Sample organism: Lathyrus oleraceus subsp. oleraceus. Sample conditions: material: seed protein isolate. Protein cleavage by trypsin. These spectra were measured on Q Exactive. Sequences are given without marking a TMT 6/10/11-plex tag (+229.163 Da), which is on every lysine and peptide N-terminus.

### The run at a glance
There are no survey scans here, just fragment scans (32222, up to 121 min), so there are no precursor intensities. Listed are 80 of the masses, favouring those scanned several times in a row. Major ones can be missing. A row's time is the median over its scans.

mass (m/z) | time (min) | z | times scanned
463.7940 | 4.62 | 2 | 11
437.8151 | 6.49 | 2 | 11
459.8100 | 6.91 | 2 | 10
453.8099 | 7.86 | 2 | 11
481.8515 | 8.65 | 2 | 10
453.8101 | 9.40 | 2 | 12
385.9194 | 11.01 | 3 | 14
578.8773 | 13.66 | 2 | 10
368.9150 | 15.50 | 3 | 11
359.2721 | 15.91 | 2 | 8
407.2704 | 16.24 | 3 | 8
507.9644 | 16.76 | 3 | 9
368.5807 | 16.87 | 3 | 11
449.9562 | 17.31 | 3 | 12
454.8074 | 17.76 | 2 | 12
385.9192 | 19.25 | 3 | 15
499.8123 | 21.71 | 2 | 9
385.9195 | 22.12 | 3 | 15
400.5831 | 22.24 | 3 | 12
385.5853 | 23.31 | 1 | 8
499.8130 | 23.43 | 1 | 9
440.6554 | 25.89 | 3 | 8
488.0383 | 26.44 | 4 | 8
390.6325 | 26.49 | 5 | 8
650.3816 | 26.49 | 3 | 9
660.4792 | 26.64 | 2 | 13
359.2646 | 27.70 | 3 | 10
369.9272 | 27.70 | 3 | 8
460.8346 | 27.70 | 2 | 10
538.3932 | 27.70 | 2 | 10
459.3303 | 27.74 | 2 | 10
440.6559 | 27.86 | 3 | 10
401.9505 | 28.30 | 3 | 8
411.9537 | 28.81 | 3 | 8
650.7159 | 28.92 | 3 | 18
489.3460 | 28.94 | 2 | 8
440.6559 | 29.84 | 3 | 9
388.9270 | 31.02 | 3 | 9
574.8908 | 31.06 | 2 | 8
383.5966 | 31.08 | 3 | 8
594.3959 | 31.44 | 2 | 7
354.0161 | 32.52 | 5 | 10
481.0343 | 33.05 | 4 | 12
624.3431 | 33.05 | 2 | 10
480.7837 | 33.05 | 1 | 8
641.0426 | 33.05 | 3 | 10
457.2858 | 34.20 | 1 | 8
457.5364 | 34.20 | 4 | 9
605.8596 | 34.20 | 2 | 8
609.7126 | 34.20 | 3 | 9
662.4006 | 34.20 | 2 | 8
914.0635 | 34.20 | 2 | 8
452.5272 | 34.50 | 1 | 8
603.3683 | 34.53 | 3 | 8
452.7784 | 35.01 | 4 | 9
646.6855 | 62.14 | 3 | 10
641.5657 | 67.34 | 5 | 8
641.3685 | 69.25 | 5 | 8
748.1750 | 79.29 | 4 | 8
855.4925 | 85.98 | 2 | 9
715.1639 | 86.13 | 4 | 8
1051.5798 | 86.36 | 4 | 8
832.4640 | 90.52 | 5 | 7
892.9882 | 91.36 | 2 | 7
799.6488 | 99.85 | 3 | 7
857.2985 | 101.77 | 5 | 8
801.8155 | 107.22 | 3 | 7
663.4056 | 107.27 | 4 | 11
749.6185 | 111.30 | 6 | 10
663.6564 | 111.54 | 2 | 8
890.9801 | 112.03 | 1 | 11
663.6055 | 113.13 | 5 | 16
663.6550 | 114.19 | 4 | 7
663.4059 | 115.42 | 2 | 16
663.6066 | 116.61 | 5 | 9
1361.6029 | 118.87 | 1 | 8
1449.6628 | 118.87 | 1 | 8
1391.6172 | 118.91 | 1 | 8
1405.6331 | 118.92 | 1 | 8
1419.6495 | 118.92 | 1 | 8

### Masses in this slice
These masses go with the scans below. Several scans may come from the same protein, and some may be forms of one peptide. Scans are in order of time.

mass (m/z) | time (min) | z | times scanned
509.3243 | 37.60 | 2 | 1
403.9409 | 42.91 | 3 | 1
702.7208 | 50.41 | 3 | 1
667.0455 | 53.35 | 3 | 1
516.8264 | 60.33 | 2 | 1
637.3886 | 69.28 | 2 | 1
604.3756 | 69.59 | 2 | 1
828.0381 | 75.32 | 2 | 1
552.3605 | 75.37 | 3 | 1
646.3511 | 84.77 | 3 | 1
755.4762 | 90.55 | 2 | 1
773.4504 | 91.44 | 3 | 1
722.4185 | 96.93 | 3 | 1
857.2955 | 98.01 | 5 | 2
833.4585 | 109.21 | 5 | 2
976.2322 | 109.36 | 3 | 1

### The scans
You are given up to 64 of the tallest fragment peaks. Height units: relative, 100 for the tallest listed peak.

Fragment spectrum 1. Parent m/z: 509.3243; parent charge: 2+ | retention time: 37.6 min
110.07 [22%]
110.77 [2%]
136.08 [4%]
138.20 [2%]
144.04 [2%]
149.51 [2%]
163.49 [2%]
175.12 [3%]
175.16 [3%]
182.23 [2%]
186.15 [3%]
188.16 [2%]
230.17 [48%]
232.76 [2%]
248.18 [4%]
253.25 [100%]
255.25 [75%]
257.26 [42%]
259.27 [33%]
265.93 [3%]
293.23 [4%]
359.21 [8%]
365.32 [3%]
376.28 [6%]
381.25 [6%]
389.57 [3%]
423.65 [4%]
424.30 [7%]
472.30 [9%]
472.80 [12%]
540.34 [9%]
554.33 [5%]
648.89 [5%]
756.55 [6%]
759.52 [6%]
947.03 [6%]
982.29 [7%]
Putative peptide: unidentified

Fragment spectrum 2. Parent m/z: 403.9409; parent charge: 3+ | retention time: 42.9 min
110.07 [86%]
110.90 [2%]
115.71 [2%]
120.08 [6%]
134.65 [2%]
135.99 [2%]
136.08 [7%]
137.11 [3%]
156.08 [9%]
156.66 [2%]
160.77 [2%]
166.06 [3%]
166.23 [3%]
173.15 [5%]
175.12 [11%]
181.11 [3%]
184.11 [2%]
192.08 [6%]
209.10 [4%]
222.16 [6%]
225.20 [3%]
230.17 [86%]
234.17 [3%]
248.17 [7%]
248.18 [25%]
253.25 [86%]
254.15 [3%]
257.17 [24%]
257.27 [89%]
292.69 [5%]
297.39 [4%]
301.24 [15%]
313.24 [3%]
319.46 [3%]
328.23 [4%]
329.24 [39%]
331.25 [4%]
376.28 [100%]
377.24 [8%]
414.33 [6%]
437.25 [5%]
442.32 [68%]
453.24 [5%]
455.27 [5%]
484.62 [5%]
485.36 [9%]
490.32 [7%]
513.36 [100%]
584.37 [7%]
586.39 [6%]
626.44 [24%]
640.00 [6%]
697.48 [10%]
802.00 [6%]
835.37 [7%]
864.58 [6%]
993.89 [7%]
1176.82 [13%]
Putative peptide: VLALAHK
Assignment confidence: 0.99
From: Manganese-transporting ATPase pdr2 (KIW84_051840, A0A9D5AGJ7)
Peak annotations:
110.07 [86%] = imm. H
110.90 [2%] = n/a
115.71 [2%] = n/a
120.08 [6%] = n/a
134.65 [2%] = n/a
135.99 [2%] = n/a
136.08 [7%] = n/a
137.11 [3%] = n/a
156.08 [9%] = n/a
156.66 [2%] = n/a
160.77 [2%] = n/a
166.06 [3%] = n/a
166.23 [3%] = n/a
173.15 [5%] = n/a
175.12 [11%] = n/a
181.11 [3%] = int AH-CO
184.11 [2%] = n/a
192.08 [6%] = n/a
209.10 [4%] = int AH
222.16 [6%] = n/a
225.20 [3%] = n/a
230.17 [86%] = tag ion
234.17 [3%] = n/a
248.17 [7%] = n/a
248.18 [25%] = n/a
253.25 [86%] = n/a
254.15 [3%] = n/a
257.17 [24%] = y2^2
257.27 [89%] = n/a
292.69 [5%] = y3^2
297.39 [4%] = n/a
301.24 [15%] = a1
313.24 [3%] = n/a
319.46 [3%] = n/a
328.23 [4%] = n/a
329.24 [39%] = b1
331.25 [4%] = n/a
376.28 [100%] = y1
377.24 [8%] = n/a
414.33 [6%] = a2
437.25 [5%] = n/a
442.32 [68%] = b2
453.24 [5%] = n/a
455.27 [5%] = n/a
484.62 [5%] = n/a
485.36 [9%] = a3
490.32 [7%] = n/a
513.36 [100%] = b3
584.37 [7%] = y3
586.39 [6%] = n/a
626.44 [24%] = b4
640.00 [6%] = n/a
697.48 [10%] = b5
802.00 [6%] = n/a
835.37 [7%] = n/a
864.58 [6%] = n/a
993.89 [7%] = n/a
1176.82 [13%] = n/a

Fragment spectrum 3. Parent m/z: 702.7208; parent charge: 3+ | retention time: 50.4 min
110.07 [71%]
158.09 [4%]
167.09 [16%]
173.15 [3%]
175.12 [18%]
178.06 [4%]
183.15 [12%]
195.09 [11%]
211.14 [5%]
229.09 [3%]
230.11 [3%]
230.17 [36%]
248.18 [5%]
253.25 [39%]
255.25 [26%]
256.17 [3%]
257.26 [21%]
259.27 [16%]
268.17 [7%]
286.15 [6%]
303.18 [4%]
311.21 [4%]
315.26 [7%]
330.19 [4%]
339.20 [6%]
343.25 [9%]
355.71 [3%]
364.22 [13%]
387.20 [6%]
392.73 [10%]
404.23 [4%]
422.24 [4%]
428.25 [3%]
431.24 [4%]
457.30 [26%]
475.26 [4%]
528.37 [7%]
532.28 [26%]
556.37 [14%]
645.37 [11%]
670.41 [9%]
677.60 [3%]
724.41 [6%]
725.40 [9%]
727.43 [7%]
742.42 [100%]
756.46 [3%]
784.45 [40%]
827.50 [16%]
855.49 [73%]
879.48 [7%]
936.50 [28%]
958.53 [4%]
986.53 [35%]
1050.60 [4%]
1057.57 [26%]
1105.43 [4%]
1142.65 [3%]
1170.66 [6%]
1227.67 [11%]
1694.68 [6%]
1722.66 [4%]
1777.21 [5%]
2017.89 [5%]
Putative peptide: INVNGGAMAIGHPLGATGAR
Assignment confidence: 0.99
From: acetyl-CoA C-acyltransferase (KIW84_061310, A0A9D4W455)
Peak annotations:
110.07 [71%] = imm. H
158.09 [4%] = y1-NH3
167.09 [16%] = int GH-CO
173.15 [3%] = n/a
175.12 [18%] = y1
178.06 [4%] = n/a
183.15 [12%] = int PL-CO
195.09 [11%] = int GH
211.14 [5%] = int PL
229.09 [3%] = int NGG
230.11 [3%] = int GAT
230.17 [36%] = tag ion
248.18 [5%] = n/a
253.25 [39%] = n/a
255.25 [26%] = n/a
256.17 [3%] = n/a
257.26 [21%] = n/a
259.27 [16%] = n/a
268.17 [7%] = int PLG
286.15 [6%] = y3-NH3
303.18 [4%] = y3
311.21 [4%] = n/a
315.26 [7%] = a1
330.19 [4%] = n/a
339.20 [6%] = int PLGA
343.25 [9%] = b1
355.71 [3%] = n/a
364.22 [13%] = n/a
387.20 [6%] = y4-NH3
392.73 [10%] = n/a
404.23 [4%] = y4
422.24 [4%] = n/a
428.25 [3%] = n/a
431.24 [4%] = y9-H2O^2
457.30 [26%] = b2
475.26 [4%] = y5
528.37 [7%] = a3
532.28 [26%] = y6
556.37 [14%] = b3
645.37 [11%] = y7
670.41 [9%] = b4
677.60 [3%] = n/a
724.41 [6%] = y8-H2O
725.40 [9%] = y8-NH3
727.43 [7%] = b5
742.42 [100%] = y8
756.46 [3%] = a6
784.45 [40%] = b6
827.50 [16%] = a7
855.49 [73%] = b7
879.48 [7%] = y9
936.50 [28%] = y10
958.53 [4%] = a8
986.53 [35%] = b8
1050.60 [4%] = n/a
1057.57 [26%] = b9
1105.43 [4%] = n/a
1142.65 [3%] = a10
1170.66 [6%] = b10
1227.67 [11%] = b11
1694.68 [6%] = n/a
1722.66 [4%] = n/a
1777.21 [5%] = n/a
2017.89 [5%] = n/a

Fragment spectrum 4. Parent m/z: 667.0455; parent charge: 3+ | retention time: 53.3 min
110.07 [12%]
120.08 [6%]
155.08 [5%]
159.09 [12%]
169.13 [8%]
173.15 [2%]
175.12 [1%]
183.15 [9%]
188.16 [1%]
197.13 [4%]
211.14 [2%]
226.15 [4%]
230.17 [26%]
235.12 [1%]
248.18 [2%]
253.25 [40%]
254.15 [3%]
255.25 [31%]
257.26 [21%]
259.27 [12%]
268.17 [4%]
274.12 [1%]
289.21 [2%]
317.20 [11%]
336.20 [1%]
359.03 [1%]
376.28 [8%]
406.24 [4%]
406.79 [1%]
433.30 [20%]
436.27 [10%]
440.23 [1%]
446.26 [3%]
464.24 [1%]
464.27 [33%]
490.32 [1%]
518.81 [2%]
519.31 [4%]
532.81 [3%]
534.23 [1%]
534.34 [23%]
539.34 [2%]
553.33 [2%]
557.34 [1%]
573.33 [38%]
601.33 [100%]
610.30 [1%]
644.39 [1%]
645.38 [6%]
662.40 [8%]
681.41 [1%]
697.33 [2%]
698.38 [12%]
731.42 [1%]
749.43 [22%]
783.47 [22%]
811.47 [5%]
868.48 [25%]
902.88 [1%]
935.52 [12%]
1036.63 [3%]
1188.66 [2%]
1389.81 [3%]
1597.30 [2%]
Putative peptide: SFHPLGPVWSQTGK
Assignment confidence: 0.99
From: Adenylyl cyclase-associated protein (KIW84_074285, A0A9D5A099)
Peak annotations:
110.07 [12%] = imm. H
120.08 [6%] = imm. F
155.08 [5%] = int GP
159.09 [12%] = imm. W
169.13 [8%] = int PV-CO
173.15 [2%] = n/a
175.12 [1%] = n/a
183.15 [9%] = int PL-CO
188.16 [1%] = n/a
197.13 [4%] = int PV
211.14 [2%] = int PL
226.15 [4%] = n/a
230.17 [26%] = tag ion
235.12 [1%] = int HP
248.18 [2%] = n/a
253.25 [40%] = n/a
254.15 [3%] = int GPV
255.25 [31%] = n/a
257.26 [21%] = n/a
259.27 [12%] = n/a
268.17 [4%] = int PLG
274.12 [1%] = int WS
289.21 [2%] = a1
317.20 [11%] = b1
336.20 [1%] = n/a
359.03 [1%] = n/a
376.28 [8%] = y1
406.24 [4%] = b5^2
406.79 [1%] = n/a
433.30 [20%] = y2
436.27 [10%] = a2
440.23 [1%] = int GPVW
446.26 [3%] = b2-H2O
464.24 [1%] = n/a
464.27 [33%] = b2
490.32 [1%] = n/a
518.81 [2%] = n/a
519.31 [4%] = n/a
532.81 [3%] = b8^2
534.23 [1%] = n/a
534.34 [23%] = y3
539.34 [2%] = n/a
553.33 [2%] = n/a
557.34 [1%] = n/a
573.33 [38%] = a3
601.33 [100%] = b3
610.30 [1%] = n/a
644.39 [1%] = y4-H2O
645.38 [6%] = y4-NH3
662.40 [8%] = y4
681.41 [1%] = n/a
697.33 [2%] = n/a
698.38 [12%] = b4
731.42 [1%] = y5-H2O
749.43 [22%] = y5
783.47 [22%] = a5
811.47 [5%] = b5
868.48 [25%] = b6
902.88 [1%] = n/a
935.52 [12%] = y6
1036.63 [3%] = n/a
1188.66 [2%] = y9
1389.81 [3%] = n/a
1597.30 [2%] = n/a

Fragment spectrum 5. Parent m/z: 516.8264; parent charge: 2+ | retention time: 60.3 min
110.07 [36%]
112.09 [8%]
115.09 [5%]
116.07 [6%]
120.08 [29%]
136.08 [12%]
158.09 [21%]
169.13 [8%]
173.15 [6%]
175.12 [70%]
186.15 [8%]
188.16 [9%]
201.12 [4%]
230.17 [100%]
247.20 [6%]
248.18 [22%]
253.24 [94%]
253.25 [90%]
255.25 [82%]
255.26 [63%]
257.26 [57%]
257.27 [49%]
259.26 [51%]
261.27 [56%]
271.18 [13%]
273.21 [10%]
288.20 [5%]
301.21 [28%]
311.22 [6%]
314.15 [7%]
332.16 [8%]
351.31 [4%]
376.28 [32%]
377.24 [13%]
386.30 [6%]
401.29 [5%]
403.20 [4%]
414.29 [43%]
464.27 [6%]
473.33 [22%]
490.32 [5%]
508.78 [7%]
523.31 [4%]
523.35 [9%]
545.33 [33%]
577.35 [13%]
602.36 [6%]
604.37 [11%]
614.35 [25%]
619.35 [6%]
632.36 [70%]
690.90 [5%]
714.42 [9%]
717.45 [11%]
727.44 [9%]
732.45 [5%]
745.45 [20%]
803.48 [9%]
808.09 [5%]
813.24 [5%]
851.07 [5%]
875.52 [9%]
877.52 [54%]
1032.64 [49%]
Putative peptide: ALMSLLR
Assignment confidence: 0.98
From: Apoptosis inhibitor 5 (KIW84_073065, A0A9D4VMM3)
Peak annotations:
110.07 [36%] = n/a
112.09 [8%] = imm. R-NH3
115.09 [5%] = n/a
116.07 [6%] = n/a
120.08 [29%] = n/a
136.08 [12%] = n/a
158.09 [21%] = y1-NH3
169.13 [8%] = n/a
173.15 [6%] = n/a
175.12 [70%] = y1
186.15 [8%] = n/a
188.16 [9%] = n/a
201.12 [4%] = n/a
230.17 [100%] = tag ion
247.20 [6%] = n/a
248.18 [22%] = n/a
253.24 [94%] = n/a
253.25 [90%] = n/a
255.25 [82%] = n/a
255.26 [63%] = n/a
257.26 [57%] = n/a
257.27 [49%] = n/a
259.26 [51%] = n/a
261.27 [56%] = n/a
271.18 [13%] = y2-NH3
273.21 [10%] = a1
288.20 [5%] = y2
301.21 [28%] = b1
311.22 [6%] = n/a
314.15 [7%] = int LMS-H2O
332.16 [8%] = int LMS
351.31 [4%] = n/a
376.28 [32%] = n/a
377.24 [13%] = n/a
386.30 [6%] = a2
401.29 [5%] = y3
403.20 [4%] = n/a
414.29 [43%] = b2
464.27 [6%] = n/a
473.33 [22%] = n/a
490.32 [5%] = n/a
508.78 [7%] = n/a
523.31 [4%] = n/a
523.35 [9%] = n/a
545.33 [33%] = b3
577.35 [13%] = n/a
602.36 [6%] = n/a
604.37 [11%] = a4
614.35 [25%] = b4-H2O
619.35 [6%] = y5
632.36 [70%] = b4
690.90 [5%] = n/a
714.42 [9%] = n/a
717.45 [11%] = a5
727.44 [9%] = b5-H2O
732.45 [5%] = y6
745.45 [20%] = b5
803.48 [9%] = n/a
808.09 [5%] = n/a
813.24 [5%] = n/a
851.07 [5%] = n/a
875.52 [9%] = n/a
877.52 [54%] = n/a
1032.64 [49%] = parent

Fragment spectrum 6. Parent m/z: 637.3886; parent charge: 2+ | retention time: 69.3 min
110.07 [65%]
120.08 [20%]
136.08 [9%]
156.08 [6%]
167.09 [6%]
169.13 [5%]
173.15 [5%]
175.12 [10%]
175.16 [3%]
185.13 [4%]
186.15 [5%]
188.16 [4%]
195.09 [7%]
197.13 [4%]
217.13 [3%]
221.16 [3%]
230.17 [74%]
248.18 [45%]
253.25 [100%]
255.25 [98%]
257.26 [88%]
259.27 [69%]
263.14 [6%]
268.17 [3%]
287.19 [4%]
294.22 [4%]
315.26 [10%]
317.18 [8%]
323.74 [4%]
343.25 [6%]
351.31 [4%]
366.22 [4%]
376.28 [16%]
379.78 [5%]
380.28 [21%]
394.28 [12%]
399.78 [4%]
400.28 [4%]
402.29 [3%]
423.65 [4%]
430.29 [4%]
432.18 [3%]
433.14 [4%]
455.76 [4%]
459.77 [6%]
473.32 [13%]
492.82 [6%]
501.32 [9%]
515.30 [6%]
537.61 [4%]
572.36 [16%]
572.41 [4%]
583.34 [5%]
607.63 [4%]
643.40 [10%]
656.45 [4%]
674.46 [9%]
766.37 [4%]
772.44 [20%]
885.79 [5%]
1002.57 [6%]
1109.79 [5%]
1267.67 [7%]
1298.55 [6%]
Putative peptide: no reliable match

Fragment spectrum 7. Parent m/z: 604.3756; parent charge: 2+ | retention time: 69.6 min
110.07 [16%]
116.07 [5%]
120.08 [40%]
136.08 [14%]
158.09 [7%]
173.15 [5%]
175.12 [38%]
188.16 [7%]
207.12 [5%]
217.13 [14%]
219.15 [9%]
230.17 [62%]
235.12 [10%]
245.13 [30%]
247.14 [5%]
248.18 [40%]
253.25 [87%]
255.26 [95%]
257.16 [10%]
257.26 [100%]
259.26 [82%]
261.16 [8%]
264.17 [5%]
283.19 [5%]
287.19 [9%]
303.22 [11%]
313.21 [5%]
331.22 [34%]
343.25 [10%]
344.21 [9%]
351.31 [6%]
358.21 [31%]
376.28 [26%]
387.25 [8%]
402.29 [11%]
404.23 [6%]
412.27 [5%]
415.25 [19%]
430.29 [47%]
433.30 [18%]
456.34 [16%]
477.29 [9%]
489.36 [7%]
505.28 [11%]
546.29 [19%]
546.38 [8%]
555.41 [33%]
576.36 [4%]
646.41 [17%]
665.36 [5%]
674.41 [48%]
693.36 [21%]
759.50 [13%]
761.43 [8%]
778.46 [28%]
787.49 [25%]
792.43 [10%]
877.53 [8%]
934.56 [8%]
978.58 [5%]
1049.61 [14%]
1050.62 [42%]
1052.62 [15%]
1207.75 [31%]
Putative peptide: TVPFLFVR
Assignment confidence: 0.99
From: Sm-like protein lsm3b (KIW84_073483, A0A9D4ZVN5)
Peak annotations:
110.07 [16%] = n/a
116.07 [5%] = n/a
120.08 [40%] = imm. F
136.08 [14%] = n/a
158.09 [7%] = y1-NH3
173.15 [5%] = n/a
175.12 [38%] = y1
188.16 [7%] = n/a
207.12 [5%] = n/a
217.13 [14%] = n/a
219.15 [9%] = n/a
230.17 [62%] = tag ion
235.12 [10%] = n/a
245.13 [30%] = n/a
247.14 [5%] = n/a
248.18 [40%] = n/a
253.25 [87%] = n/a
255.26 [95%] = n/a
257.16 [10%] = y2-NH3
257.26 [100%] = n/a
259.26 [82%] = n/a
261.16 [8%] = n/a
264.17 [5%] = n/a
283.19 [5%] = n/a
287.19 [9%] = n/a
303.22 [11%] = a1
313.21 [5%] = n/a
331.22 [34%] = b1
343.25 [10%] = n/a
344.21 [9%] = n/a
351.31 [6%] = n/a
358.21 [31%] = int PFL
376.28 [26%] = n/a
387.25 [8%] = n/a
402.29 [11%] = a2
404.23 [6%] = y3-NH3
412.27 [5%] = b2-H2O
415.25 [19%] = n/a
430.29 [47%] = b2
433.30 [18%] = n/a
456.34 [16%] = n/a
477.29 [9%] = n/a
489.36 [7%] = n/a
505.28 [11%] = int PFLF
546.29 [19%] = n/a
546.38 [8%] = n/a
555.41 [33%] = n/a
576.36 [4%] = n/a
646.41 [17%] = a4
665.36 [5%] = n/a
674.41 [48%] = b4
693.36 [21%] = n/a
759.50 [13%] = a5
761.43 [8%] = y6-NH3
778.46 [28%] = y6
787.49 [25%] = b5
792.43 [10%] = n/a
877.53 [8%] = y7
934.56 [8%] = b6
978.58 [5%] = n/a
1049.61 [14%] = n/a
1050.62 [42%] = n/a
1052.62 [15%] = n/a
1207.75 [31%] = parent

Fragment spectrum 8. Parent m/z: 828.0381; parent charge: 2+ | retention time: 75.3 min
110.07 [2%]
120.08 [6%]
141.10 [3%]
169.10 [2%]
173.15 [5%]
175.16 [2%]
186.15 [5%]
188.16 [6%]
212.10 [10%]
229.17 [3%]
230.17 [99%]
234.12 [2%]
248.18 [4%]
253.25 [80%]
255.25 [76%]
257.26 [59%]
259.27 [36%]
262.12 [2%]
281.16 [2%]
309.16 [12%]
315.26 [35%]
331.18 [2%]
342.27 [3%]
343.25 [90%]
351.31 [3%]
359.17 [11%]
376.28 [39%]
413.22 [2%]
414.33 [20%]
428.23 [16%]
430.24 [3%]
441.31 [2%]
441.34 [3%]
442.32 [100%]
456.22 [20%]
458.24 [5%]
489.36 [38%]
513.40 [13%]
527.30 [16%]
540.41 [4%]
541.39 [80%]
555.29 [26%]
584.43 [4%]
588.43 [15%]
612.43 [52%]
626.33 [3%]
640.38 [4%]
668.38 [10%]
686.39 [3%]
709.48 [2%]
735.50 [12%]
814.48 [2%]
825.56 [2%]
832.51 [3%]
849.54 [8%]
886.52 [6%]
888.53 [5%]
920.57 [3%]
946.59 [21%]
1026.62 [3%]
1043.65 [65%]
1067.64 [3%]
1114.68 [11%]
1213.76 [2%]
Putative peptide: LVVAPPNFVIK
Assignment confidence: 0.99
From: Proteasome subunit beta (KIW84_025552, A0A9D4YKS7)
Peak annotations:
110.07 [2%] = n/a
120.08 [6%] = imm. F
141.10 [3%] = int AP-CO
169.10 [2%] = int AP
173.15 [5%] = n/a
175.16 [2%] = n/a
186.15 [5%] = n/a
188.16 [6%] = n/a
212.10 [10%] = int PN
229.17 [3%] = n/a
230.17 [99%] = tag ion
234.12 [2%] = int NF-CO
248.18 [4%] = n/a
253.25 [80%] = n/a
255.25 [76%] = n/a
257.26 [59%] = n/a
259.27 [36%] = n/a
262.12 [2%] = int NF
281.16 [2%] = n/a
309.16 [12%] = int PPN
315.26 [35%] = a1
331.18 [2%] = n/a
342.27 [3%] = n/a
343.25 [90%] = b1
351.31 [3%] = n/a
359.17 [11%] = int PNF
376.28 [39%] = y1
413.22 [2%] = n/a
414.33 [20%] = a2
428.23 [16%] = n/a
430.24 [3%] = n/a
441.31 [2%] = n/a
441.34 [3%] = n/a
442.32 [100%] = b2
456.22 [20%] = int PPNF
458.24 [5%] = int PNFV
489.36 [38%] = y2
513.40 [13%] = a3
527.30 [16%] = n/a
540.41 [4%] = n/a
541.39 [80%] = b3
555.29 [26%] = int PPNFV
584.43 [4%] = a4
588.43 [15%] = y3
612.43 [52%] = b4
626.33 [3%] = n/a
640.38 [4%] = n/a
668.38 [10%] = int PPNFVI
686.39 [3%] = n/a
709.48 [2%] = b5
735.50 [12%] = y4
814.48 [2%] = n/a
825.56 [2%] = n/a
832.51 [3%] = y5-NH3
849.54 [8%] = y5
886.52 [6%] = n/a
888.53 [5%] = n/a
920.57 [3%] = b7
946.59 [21%] = y6
1026.62 [3%] = y7-NH3
1043.65 [65%] = y7
1067.64 [3%] = b8
1114.68 [11%] = y8
1213.76 [2%] = y9

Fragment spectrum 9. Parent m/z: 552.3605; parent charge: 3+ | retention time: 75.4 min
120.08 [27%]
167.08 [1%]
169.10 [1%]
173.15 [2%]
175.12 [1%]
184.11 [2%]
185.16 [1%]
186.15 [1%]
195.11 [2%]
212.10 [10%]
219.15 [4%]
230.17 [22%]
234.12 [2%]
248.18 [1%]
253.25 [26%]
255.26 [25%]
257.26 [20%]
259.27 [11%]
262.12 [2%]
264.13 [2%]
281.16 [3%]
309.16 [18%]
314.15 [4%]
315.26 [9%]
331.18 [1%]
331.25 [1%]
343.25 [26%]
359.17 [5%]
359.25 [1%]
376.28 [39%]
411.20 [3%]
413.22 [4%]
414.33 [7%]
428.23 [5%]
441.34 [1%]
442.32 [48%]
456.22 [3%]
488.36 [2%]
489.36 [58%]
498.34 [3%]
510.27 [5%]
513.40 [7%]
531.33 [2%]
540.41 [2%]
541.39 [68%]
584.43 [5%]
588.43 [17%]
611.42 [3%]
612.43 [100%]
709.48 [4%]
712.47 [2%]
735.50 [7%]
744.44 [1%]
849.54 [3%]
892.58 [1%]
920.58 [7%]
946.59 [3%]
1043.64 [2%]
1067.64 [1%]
Same neutral mass as scan 8, at another charge and at about the same time. The peaks in common include that scan's b8, y1, y2, y3, y4, y5, y6 and y7.
Putative peptide: LVVAPPNFVIK
Assignment confidence: 0.99
From: Proteasome subunit beta (KIW84_025552, A0A9D4YKS7)
Peak annotations:
120.08 [27%] = imm. F
167.08 [1%] = n/a
169.10 [1%] = int AP
173.15 [2%] = n/a
175.12 [1%] = n/a
184.11 [2%] = int PN-CO
185.16 [1%] = n/a
186.15 [1%] = n/a
195.11 [2%] = int PP
212.10 [10%] = int PN
219.15 [4%] = n/a
230.17 [22%] = tag ion
234.12 [2%] = int NF-CO
248.18 [1%] = n/a
253.25 [26%] = n/a
255.26 [25%] = n/a
257.26 [20%] = n/a
259.27 [11%] = n/a
262.12 [2%] = int NF
264.13 [2%] = n/a
281.16 [3%] = n/a
309.16 [18%] = int PPN
314.15 [4%] = n/a
315.26 [9%] = a1
331.18 [1%] = n/a
331.25 [1%] = n/a
343.25 [26%] = b1
359.17 [5%] = int PNF
359.25 [1%] = y1-NH3
376.28 [39%] = y1
411.20 [3%] = n/a
413.22 [4%] = n/a
414.33 [7%] = a2
428.23 [5%] = n/a
441.34 [1%] = n/a
442.32 [48%] = b2
456.22 [3%] = int PPNF
488.36 [2%] = n/a
489.36 [58%] = y2
498.34 [3%] = n/a
510.27 [5%] = n/a
513.40 [7%] = a3
531.33 [2%] = n/a
540.41 [2%] = n/a
541.39 [68%] = b3
584.43 [5%] = a4
588.43 [17%] = y3
611.42 [3%] = n/a
612.43 [100%] = b4
709.48 [4%] = b5
712.47 [2%] = n/a
735.50 [7%] = y4
744.44 [1%] = n/a
849.54 [3%] = y5
892.58 [1%] = a7
920.58 [7%] = b7
946.59 [3%] = y6
1043.64 [2%] = y7
1067.64 [1%] = b8
Another precursor seems to contribute: ISTVNSLTLPILR (3+, m/z 552.68): y1 (175.12) | y4 (498.34) | b3 (531.33) | y5 (611.42) | y6 (712.47) | b5 (744.44)

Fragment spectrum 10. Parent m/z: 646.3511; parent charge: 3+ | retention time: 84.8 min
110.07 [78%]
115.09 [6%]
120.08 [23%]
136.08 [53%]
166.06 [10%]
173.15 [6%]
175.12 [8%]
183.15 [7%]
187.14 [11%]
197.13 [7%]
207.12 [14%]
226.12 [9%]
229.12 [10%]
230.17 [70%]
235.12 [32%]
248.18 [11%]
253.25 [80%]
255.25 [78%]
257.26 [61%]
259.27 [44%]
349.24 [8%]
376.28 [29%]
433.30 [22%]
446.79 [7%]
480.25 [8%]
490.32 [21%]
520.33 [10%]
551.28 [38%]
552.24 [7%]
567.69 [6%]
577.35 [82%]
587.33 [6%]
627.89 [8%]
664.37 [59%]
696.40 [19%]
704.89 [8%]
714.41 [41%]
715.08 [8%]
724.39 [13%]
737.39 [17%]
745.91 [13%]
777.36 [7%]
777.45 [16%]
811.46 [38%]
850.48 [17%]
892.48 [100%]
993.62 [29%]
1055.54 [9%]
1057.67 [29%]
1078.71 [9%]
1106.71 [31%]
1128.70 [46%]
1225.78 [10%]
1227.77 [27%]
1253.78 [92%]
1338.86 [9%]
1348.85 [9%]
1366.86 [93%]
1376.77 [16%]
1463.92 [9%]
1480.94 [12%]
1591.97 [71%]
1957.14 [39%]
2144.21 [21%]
Putative peptide: no peptide assigned

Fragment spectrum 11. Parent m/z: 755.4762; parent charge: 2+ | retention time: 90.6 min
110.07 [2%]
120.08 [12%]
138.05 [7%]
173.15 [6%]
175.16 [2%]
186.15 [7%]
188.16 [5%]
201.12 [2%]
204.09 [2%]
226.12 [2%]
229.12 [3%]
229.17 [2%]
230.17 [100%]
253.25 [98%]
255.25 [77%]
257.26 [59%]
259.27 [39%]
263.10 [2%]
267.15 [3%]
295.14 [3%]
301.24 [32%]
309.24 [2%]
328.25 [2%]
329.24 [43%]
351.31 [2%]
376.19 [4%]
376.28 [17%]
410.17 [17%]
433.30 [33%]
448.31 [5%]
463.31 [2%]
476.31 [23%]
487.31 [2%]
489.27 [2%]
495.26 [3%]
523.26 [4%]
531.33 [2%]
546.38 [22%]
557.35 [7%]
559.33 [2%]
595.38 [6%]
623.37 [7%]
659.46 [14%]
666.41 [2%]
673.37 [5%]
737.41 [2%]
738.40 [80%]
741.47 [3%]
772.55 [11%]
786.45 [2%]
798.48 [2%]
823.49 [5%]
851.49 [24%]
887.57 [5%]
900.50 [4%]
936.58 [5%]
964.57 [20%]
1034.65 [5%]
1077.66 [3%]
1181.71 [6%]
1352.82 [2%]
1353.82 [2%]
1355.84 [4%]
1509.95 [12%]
Putative peptide: VFFDILIGK
Assignment confidence: 0.99
From: Peptidyl-prolyl cis-trans isomerase (KIW84_030269, A0A9D5ATP2)
Peak annotations:
110.07 [2%] = n/a
120.08 [12%] = imm. F
138.05 [7%] = n/a
173.15 [6%] = n/a
175.16 [2%] = n/a
186.15 [7%] = n/a
188.16 [5%] = n/a
201.12 [2%] = int DI-CO
204.09 [2%] = n/a
226.12 [2%] = n/a
229.12 [3%] = int DI
229.17 [2%] = n/a
230.17 [100%] = tag ion
253.25 [98%] = n/a
255.25 [77%] = n/a
257.26 [59%] = n/a
259.27 [39%] = n/a
263.10 [2%] = int FD
267.15 [3%] = int FF-CO
295.14 [3%] = int FF
301.24 [32%] = a1
309.24 [2%] = n/a
328.25 [2%] = n/a
329.24 [43%] = b1
351.31 [2%] = n/a
376.19 [4%] = int FDI
376.28 [17%] = y1
410.17 [17%] = int FFD
433.30 [33%] = y2
448.31 [5%] = a2
463.31 [2%] = n/a
476.31 [23%] = b2
487.31 [2%] = n/a
489.27 [2%] = int FDIL
495.26 [3%] = n/a
523.26 [4%] = int FFDI
531.33 [2%] = n/a
546.38 [22%] = y3
557.35 [7%] = n/a
559.33 [2%] = n/a
595.38 [6%] = a3
623.37 [7%] = b3
659.46 [14%] = y4
666.41 [2%] = n/a
673.37 [5%] = n/a
737.41 [2%] = n/a
738.40 [80%] = b4
741.47 [3%] = n/a
772.55 [11%] = y5
786.45 [2%] = n/a
798.48 [2%] = n/a
823.49 [5%] = a5
851.49 [24%] = b5
887.57 [5%] = y6
900.50 [4%] = n/a
936.58 [5%] = a6
964.57 [20%] = b6
1034.65 [5%] = y7
1077.66 [3%] = b7
1181.71 [6%] = y8
1352.82 [2%] = n/a
1353.82 [2%] = n/a
1355.84 [4%] = n/a
1509.95 [12%] = parent

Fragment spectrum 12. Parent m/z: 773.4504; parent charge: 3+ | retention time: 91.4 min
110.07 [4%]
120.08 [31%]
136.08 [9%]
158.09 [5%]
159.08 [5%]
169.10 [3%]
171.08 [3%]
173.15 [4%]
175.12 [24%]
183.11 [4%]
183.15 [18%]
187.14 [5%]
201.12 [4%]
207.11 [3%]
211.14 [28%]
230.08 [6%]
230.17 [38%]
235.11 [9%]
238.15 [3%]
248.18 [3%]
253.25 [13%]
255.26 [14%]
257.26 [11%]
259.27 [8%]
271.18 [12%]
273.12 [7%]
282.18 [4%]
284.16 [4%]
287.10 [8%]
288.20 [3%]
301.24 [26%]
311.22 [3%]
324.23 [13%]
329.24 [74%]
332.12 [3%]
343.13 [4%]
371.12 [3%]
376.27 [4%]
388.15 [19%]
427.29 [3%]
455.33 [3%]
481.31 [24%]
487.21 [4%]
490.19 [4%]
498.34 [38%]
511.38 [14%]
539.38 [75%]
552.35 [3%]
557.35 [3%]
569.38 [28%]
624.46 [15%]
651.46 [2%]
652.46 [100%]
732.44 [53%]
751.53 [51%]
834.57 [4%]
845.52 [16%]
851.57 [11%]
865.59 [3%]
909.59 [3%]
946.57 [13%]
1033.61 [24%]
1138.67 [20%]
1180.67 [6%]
Putative peptide: VPIIVTGNDFSTLYAPLIR
Assignment confidence: 0.99
From: Ribulose bisphosphate carboxylase/oxygenase activase, chloroplastic (KIW84_053606, A0A9D5AH20)
Peak annotations:
110.07 [4%] = n/a
120.08 [31%] = imm. F
136.08 [9%] = imm. Y
158.09 [5%] = y1-NH3
159.08 [5%] = int TG
169.10 [3%] = int AP
171.08 [3%] = n/a
173.15 [4%] = n/a
175.12 [24%] = y1
183.11 [4%] = int VT-H2O
183.15 [18%] = int PI-CO
187.14 [5%] = n/a
201.12 [4%] = int VT
207.11 [3%] = int FS-CO
211.14 [28%] = int PI
230.08 [6%] = int ND
230.17 [38%] = tag ion
235.11 [9%] = int FS
238.15 [3%] = n/a
248.18 [3%] = n/a
253.25 [13%] = n/a
255.26 [14%] = n/a
257.26 [11%] = n/a
259.27 [8%] = n/a
271.18 [12%] = y2-NH3
273.12 [7%] = int TGN
282.18 [4%] = int APL
284.16 [4%] = n/a
287.10 [8%] = int GND
288.20 [3%] = y2
301.24 [26%] = a1
311.22 [3%] = n/a
324.23 [13%] = int PII
329.24 [74%] = b1
332.12 [3%] = n/a
343.13 [4%] = n/a
371.12 [3%] = n/a
376.27 [4%] = n/a
388.15 [19%] = int TGND
427.29 [3%] = int IIVT
455.33 [3%] = n/a
481.31 [24%] = y4-NH3
487.21 [4%] = n/a
490.19 [4%] = n/a
498.34 [38%] = y4
511.38 [14%] = a3
539.38 [75%] = b3
552.35 [3%] = y5-NH3
557.35 [3%] = n/a
569.38 [28%] = y5
624.46 [15%] = a4
651.46 [2%] = n/a
652.46 [100%] = b4
732.44 [53%] = y6
751.53 [51%] = b5
834.57 [4%] = b6-H2O
845.52 [16%] = y7
851.57 [11%] = n/a
865.59 [3%] = n/a
909.59 [3%] = b7
946.57 [13%] = y8
1033.61 [24%] = y9
1138.67 [20%] = b9
1180.67 [6%] = y10

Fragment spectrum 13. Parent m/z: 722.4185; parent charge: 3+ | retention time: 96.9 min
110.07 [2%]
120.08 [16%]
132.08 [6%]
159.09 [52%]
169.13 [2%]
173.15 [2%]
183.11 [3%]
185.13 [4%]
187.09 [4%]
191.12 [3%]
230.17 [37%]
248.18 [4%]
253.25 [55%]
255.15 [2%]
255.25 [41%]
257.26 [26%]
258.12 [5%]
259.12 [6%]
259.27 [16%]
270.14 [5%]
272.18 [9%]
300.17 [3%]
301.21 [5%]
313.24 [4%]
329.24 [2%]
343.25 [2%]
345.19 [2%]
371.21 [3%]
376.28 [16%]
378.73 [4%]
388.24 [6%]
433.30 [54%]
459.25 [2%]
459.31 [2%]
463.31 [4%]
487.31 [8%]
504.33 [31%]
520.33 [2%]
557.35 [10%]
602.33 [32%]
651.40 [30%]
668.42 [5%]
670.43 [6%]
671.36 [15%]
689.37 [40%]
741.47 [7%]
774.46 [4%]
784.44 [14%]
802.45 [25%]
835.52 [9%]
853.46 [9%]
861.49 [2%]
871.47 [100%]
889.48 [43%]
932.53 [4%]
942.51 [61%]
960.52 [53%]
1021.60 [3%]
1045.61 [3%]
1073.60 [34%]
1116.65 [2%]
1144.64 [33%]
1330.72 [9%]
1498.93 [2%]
Putative peptide: ASVDSLSALAWIAFAGK
Assignment confidence: 0.99
From: Adenylyl cyclase-associated protein (KIW84_074285, A0A9D5A099)
Peak annotations:
110.07 [2%] = n/a
120.08 [16%] = imm. F
132.08 [6%] = n/a
159.09 [52%] = imm. W
169.13 [2%] = n/a
173.15 [2%] = n/a
183.11 [3%] = n/a
185.13 [4%] = int AL
187.09 [4%] = n/a
191.12 [3%] = n/a
230.17 [37%] = tag ion
248.18 [4%] = n/a
253.25 [55%] = n/a
255.15 [2%] = n/a
255.25 [41%] = n/a
257.26 [26%] = n/a
258.12 [5%] = int AW
259.12 [6%] = n/a
259.27 [16%] = n/a
270.14 [5%] = n/a
272.18 [9%] = int WI-CO
300.17 [3%] = int WI
301.21 [5%] = b1
313.24 [4%] = n/a
329.24 [2%] = n/a
343.25 [2%] = n/a
345.19 [2%] = n/a
371.21 [3%] = int LAW
376.28 [16%] = y1
378.73 [4%] = n/a
388.24 [6%] = b2
433.30 [54%] = y2
459.25 [2%] = n/a
459.31 [2%] = a3
463.31 [4%] = n/a
487.31 [8%] = b3
504.33 [31%] = y3
520.33 [2%] = n/a
557.35 [10%] = n/a
602.33 [32%] = b4
651.40 [30%] = y4
668.42 [5%] = n/a
670.43 [6%] = n/a
671.36 [15%] = b5-H2O
689.37 [40%] = b5
741.47 [7%] = n/a
774.46 [4%] = a6
784.44 [14%] = b6-H2O
802.45 [25%] = b6
835.52 [9%] = y6
853.46 [9%] = n/a
861.49 [2%] = a7
871.47 [100%] = b7-H2O
889.48 [43%] = b7
932.53 [4%] = a8
942.51 [61%] = b8-H2O
960.52 [53%] = b8
1021.60 [3%] = y7
1045.61 [3%] = a9
1073.60 [34%] = b9
1116.65 [2%] = a10
1144.64 [33%] = b10
1330.72 [9%] = b11
1498.93 [2%] = n/a

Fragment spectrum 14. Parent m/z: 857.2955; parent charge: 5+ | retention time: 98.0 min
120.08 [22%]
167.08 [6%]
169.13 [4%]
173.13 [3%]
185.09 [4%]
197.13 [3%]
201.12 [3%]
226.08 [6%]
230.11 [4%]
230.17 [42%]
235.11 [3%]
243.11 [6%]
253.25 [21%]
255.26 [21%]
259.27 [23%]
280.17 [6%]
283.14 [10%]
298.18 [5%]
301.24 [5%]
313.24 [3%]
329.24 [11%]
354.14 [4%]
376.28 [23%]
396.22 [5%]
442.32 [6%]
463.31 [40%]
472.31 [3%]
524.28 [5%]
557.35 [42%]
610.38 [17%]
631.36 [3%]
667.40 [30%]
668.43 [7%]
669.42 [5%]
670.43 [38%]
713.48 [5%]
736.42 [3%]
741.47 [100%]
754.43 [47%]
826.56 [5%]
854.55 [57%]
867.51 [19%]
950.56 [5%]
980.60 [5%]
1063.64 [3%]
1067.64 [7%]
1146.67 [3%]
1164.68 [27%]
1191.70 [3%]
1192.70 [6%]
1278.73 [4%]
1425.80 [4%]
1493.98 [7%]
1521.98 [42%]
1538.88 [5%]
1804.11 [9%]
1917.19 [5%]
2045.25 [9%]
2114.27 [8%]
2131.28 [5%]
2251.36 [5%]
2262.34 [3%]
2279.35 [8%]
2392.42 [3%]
Putative peptide: unidentified
Part of the spectrum fits: VLDLAIPVNKPGQLQSFLLSGTQNQPSLLSGFSK (5+, m/z 857.70): y1 (376.28) | b2 (442.32) | y2 (463.31) | b3 (557.35) | y3 (610.38) | y4 (667.40) | b4 (670.43) | b5 (741.47) | y5 (754.43) | b6 (854.55) | y6 (867.51) | y7 (980.60) | y8 (1067.64) | y9 (1164.68) | b10 (1521.98) | b13 (1804.11) | b14 (1917.19) | b15 (2045.25) | b17 (2279.35) | b18 (2392.42)

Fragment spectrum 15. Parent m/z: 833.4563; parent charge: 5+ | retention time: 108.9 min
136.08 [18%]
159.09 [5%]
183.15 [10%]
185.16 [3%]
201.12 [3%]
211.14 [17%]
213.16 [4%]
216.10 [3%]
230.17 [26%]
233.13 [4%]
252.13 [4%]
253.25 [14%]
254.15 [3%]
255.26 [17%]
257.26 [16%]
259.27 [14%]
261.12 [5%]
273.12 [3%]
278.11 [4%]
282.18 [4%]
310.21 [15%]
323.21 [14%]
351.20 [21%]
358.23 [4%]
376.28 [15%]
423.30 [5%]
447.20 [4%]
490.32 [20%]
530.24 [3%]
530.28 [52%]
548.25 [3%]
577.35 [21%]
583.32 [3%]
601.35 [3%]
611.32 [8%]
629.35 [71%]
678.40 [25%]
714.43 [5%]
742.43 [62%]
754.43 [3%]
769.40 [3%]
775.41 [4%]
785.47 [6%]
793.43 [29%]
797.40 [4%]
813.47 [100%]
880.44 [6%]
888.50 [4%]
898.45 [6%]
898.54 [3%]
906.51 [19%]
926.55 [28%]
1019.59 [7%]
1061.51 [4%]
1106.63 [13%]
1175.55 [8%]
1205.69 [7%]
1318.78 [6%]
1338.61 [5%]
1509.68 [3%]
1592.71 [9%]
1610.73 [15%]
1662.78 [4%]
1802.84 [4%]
Putative peptide: unassigned

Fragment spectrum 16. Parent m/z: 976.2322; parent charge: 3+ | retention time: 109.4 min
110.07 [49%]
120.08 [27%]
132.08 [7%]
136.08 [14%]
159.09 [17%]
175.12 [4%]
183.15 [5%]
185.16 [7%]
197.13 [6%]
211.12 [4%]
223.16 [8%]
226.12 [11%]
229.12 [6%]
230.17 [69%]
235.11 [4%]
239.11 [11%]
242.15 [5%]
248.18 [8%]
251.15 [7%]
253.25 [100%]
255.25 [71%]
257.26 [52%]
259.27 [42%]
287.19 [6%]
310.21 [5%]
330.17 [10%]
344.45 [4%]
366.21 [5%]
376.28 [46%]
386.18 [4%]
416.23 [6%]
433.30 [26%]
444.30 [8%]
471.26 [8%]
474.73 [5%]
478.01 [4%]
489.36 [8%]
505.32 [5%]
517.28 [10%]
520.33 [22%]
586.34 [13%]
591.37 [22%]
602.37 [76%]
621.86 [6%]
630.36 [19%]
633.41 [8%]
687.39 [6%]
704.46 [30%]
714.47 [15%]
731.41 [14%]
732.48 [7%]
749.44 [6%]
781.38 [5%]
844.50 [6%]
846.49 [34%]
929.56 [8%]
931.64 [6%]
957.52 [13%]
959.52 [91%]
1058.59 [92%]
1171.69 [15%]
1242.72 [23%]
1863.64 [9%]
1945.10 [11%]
Putative peptide: GETLTLDVLAVFTHILQPFPEK
Assignment confidence: 0.99
From: Dolichyl-diphosphooligosaccharide--protein glycosyltransferase subunit 1 (KIW84_050278, A0A9D4WIR9)
Peak annotations:
110.07 [49%] = imm. H
120.08 [27%] = imm. F
132.08 [7%] = n/a
136.08 [14%] = n/a
159.09 [17%] = n/a
175.12 [4%] = n/a
183.15 [5%] = n/a
185.16 [7%] = n/a
197.13 [6%] = n/a
211.12 [4%] = int TH-CO
223.16 [8%] = int HI-CO
226.12 [11%] = int QP
229.12 [6%] = int LD
230.17 [69%] = tag ion
235.11 [4%] = n/a
239.11 [11%] = int TH
242.15 [5%] = int LQ
248.18 [8%] = n/a
251.15 [7%] = int HI
253.25 [100%] = n/a
255.25 [71%] = n/a
257.26 [52%] = n/a
259.27 [42%] = n/a
287.19 [6%] = b1
310.21 [5%] = n/a
330.17 [10%] = int TLD
344.45 [4%] = n/a
366.21 [5%] = n/a
376.28 [46%] = y1
386.18 [4%] = int FTH
416.23 [6%] = b2
433.30 [26%] = n/a
444.30 [8%] = n/a
471.26 [8%] = n/a
474.73 [5%] = n/a
478.01 [4%] = n/a
489.36 [8%] = n/a
505.32 [5%] = y2
517.28 [10%] = b3
520.33 [22%] = n/a
586.34 [13%] = n/a
591.37 [22%] = n/a
602.37 [76%] = y3
621.86 [6%] = n/a
630.36 [19%] = b4
633.41 [8%] = n/a
687.39 [6%] = n/a
704.46 [30%] = n/a
714.47 [15%] = n/a
731.41 [14%] = b5
732.48 [7%] = n/a
749.44 [6%] = y4
781.38 [5%] = n/a
844.50 [6%] = b6
846.49 [34%] = y5
929.56 [8%] = n/a
931.64 [6%] = n/a
957.52 [13%] = y6-NH3
959.52 [91%] = b7
1058.59 [92%] = b8
1171.69 [15%] = b9
1242.72 [23%] = b10
1863.64 [9%] = n/a
1945.10 [11%] = n/a

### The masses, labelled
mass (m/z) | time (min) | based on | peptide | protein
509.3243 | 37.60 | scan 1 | unlabelled | -
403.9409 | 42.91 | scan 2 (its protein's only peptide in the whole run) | VLALAHK | Manganese-transporting ATPase pdr2 (A0A9D5AGJ7) (rests on one peptide)
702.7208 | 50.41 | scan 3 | INVNGGAMAIGHPLGATGAR | acetyl-CoA C-acyltransferase (A0A9D4W455)
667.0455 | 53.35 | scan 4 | SFHPLGPVWSQTGK | Adenylyl cyclase-associated protein (A0A9D5A099)
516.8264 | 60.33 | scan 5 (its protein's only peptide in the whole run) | ALMSLLR | Apoptosis inhibitor 5 (A0A9D4VMM3) (rests on one peptide)
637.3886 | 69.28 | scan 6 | unlabelled | -
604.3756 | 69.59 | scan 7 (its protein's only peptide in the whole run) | TVPFLFVR | Sm-like protein lsm3b (A0A9D4ZVN5) (rests on one peptide)
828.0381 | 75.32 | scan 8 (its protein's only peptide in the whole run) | LVVAPPNFVIK | Proteasome subunit beta (A0A9D4YKS7) (rests on one peptide)
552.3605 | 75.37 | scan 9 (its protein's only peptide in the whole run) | LVVAPPNFVIK | Proteasome subunit beta (A0A9D4YKS7) (rests on one peptide)
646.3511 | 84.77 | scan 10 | unlabelled | -
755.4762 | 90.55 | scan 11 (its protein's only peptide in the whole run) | VFFDILIGK | Peptidyl-prolyl cis-trans isomerase (A0A9D5ATP2) (rests on one peptide)
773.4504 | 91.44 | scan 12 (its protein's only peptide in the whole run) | VPIIVTGNDFSTLYAPLIR | Ribulose bisphosphate carboxylase/oxygenase activase, chloroplastic (A0A9D5AH20) (rests on one peptide)
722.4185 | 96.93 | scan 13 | ASVDSLSALAWIAFAGK | Adenylyl cyclase-associated protein (A0A9D5A099)
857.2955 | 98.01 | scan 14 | unlabelled | -
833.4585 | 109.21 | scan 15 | unlabelled | -
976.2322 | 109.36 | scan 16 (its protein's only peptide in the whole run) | GETLTLDVLAVFTHILQPFPEK | Dolichyl-diphosphooligosaccharide--protein glycosyltransferase subunit 1 (A0A9D4WIR9) (rests on one peptide)

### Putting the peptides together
- Scans 4 and 13: 2 peptides of Adenylyl cyclase-associated protein (KIW84_074285, A0A9D5A099). These scans cover residues 129-145 and 202-215 of its 470 residues.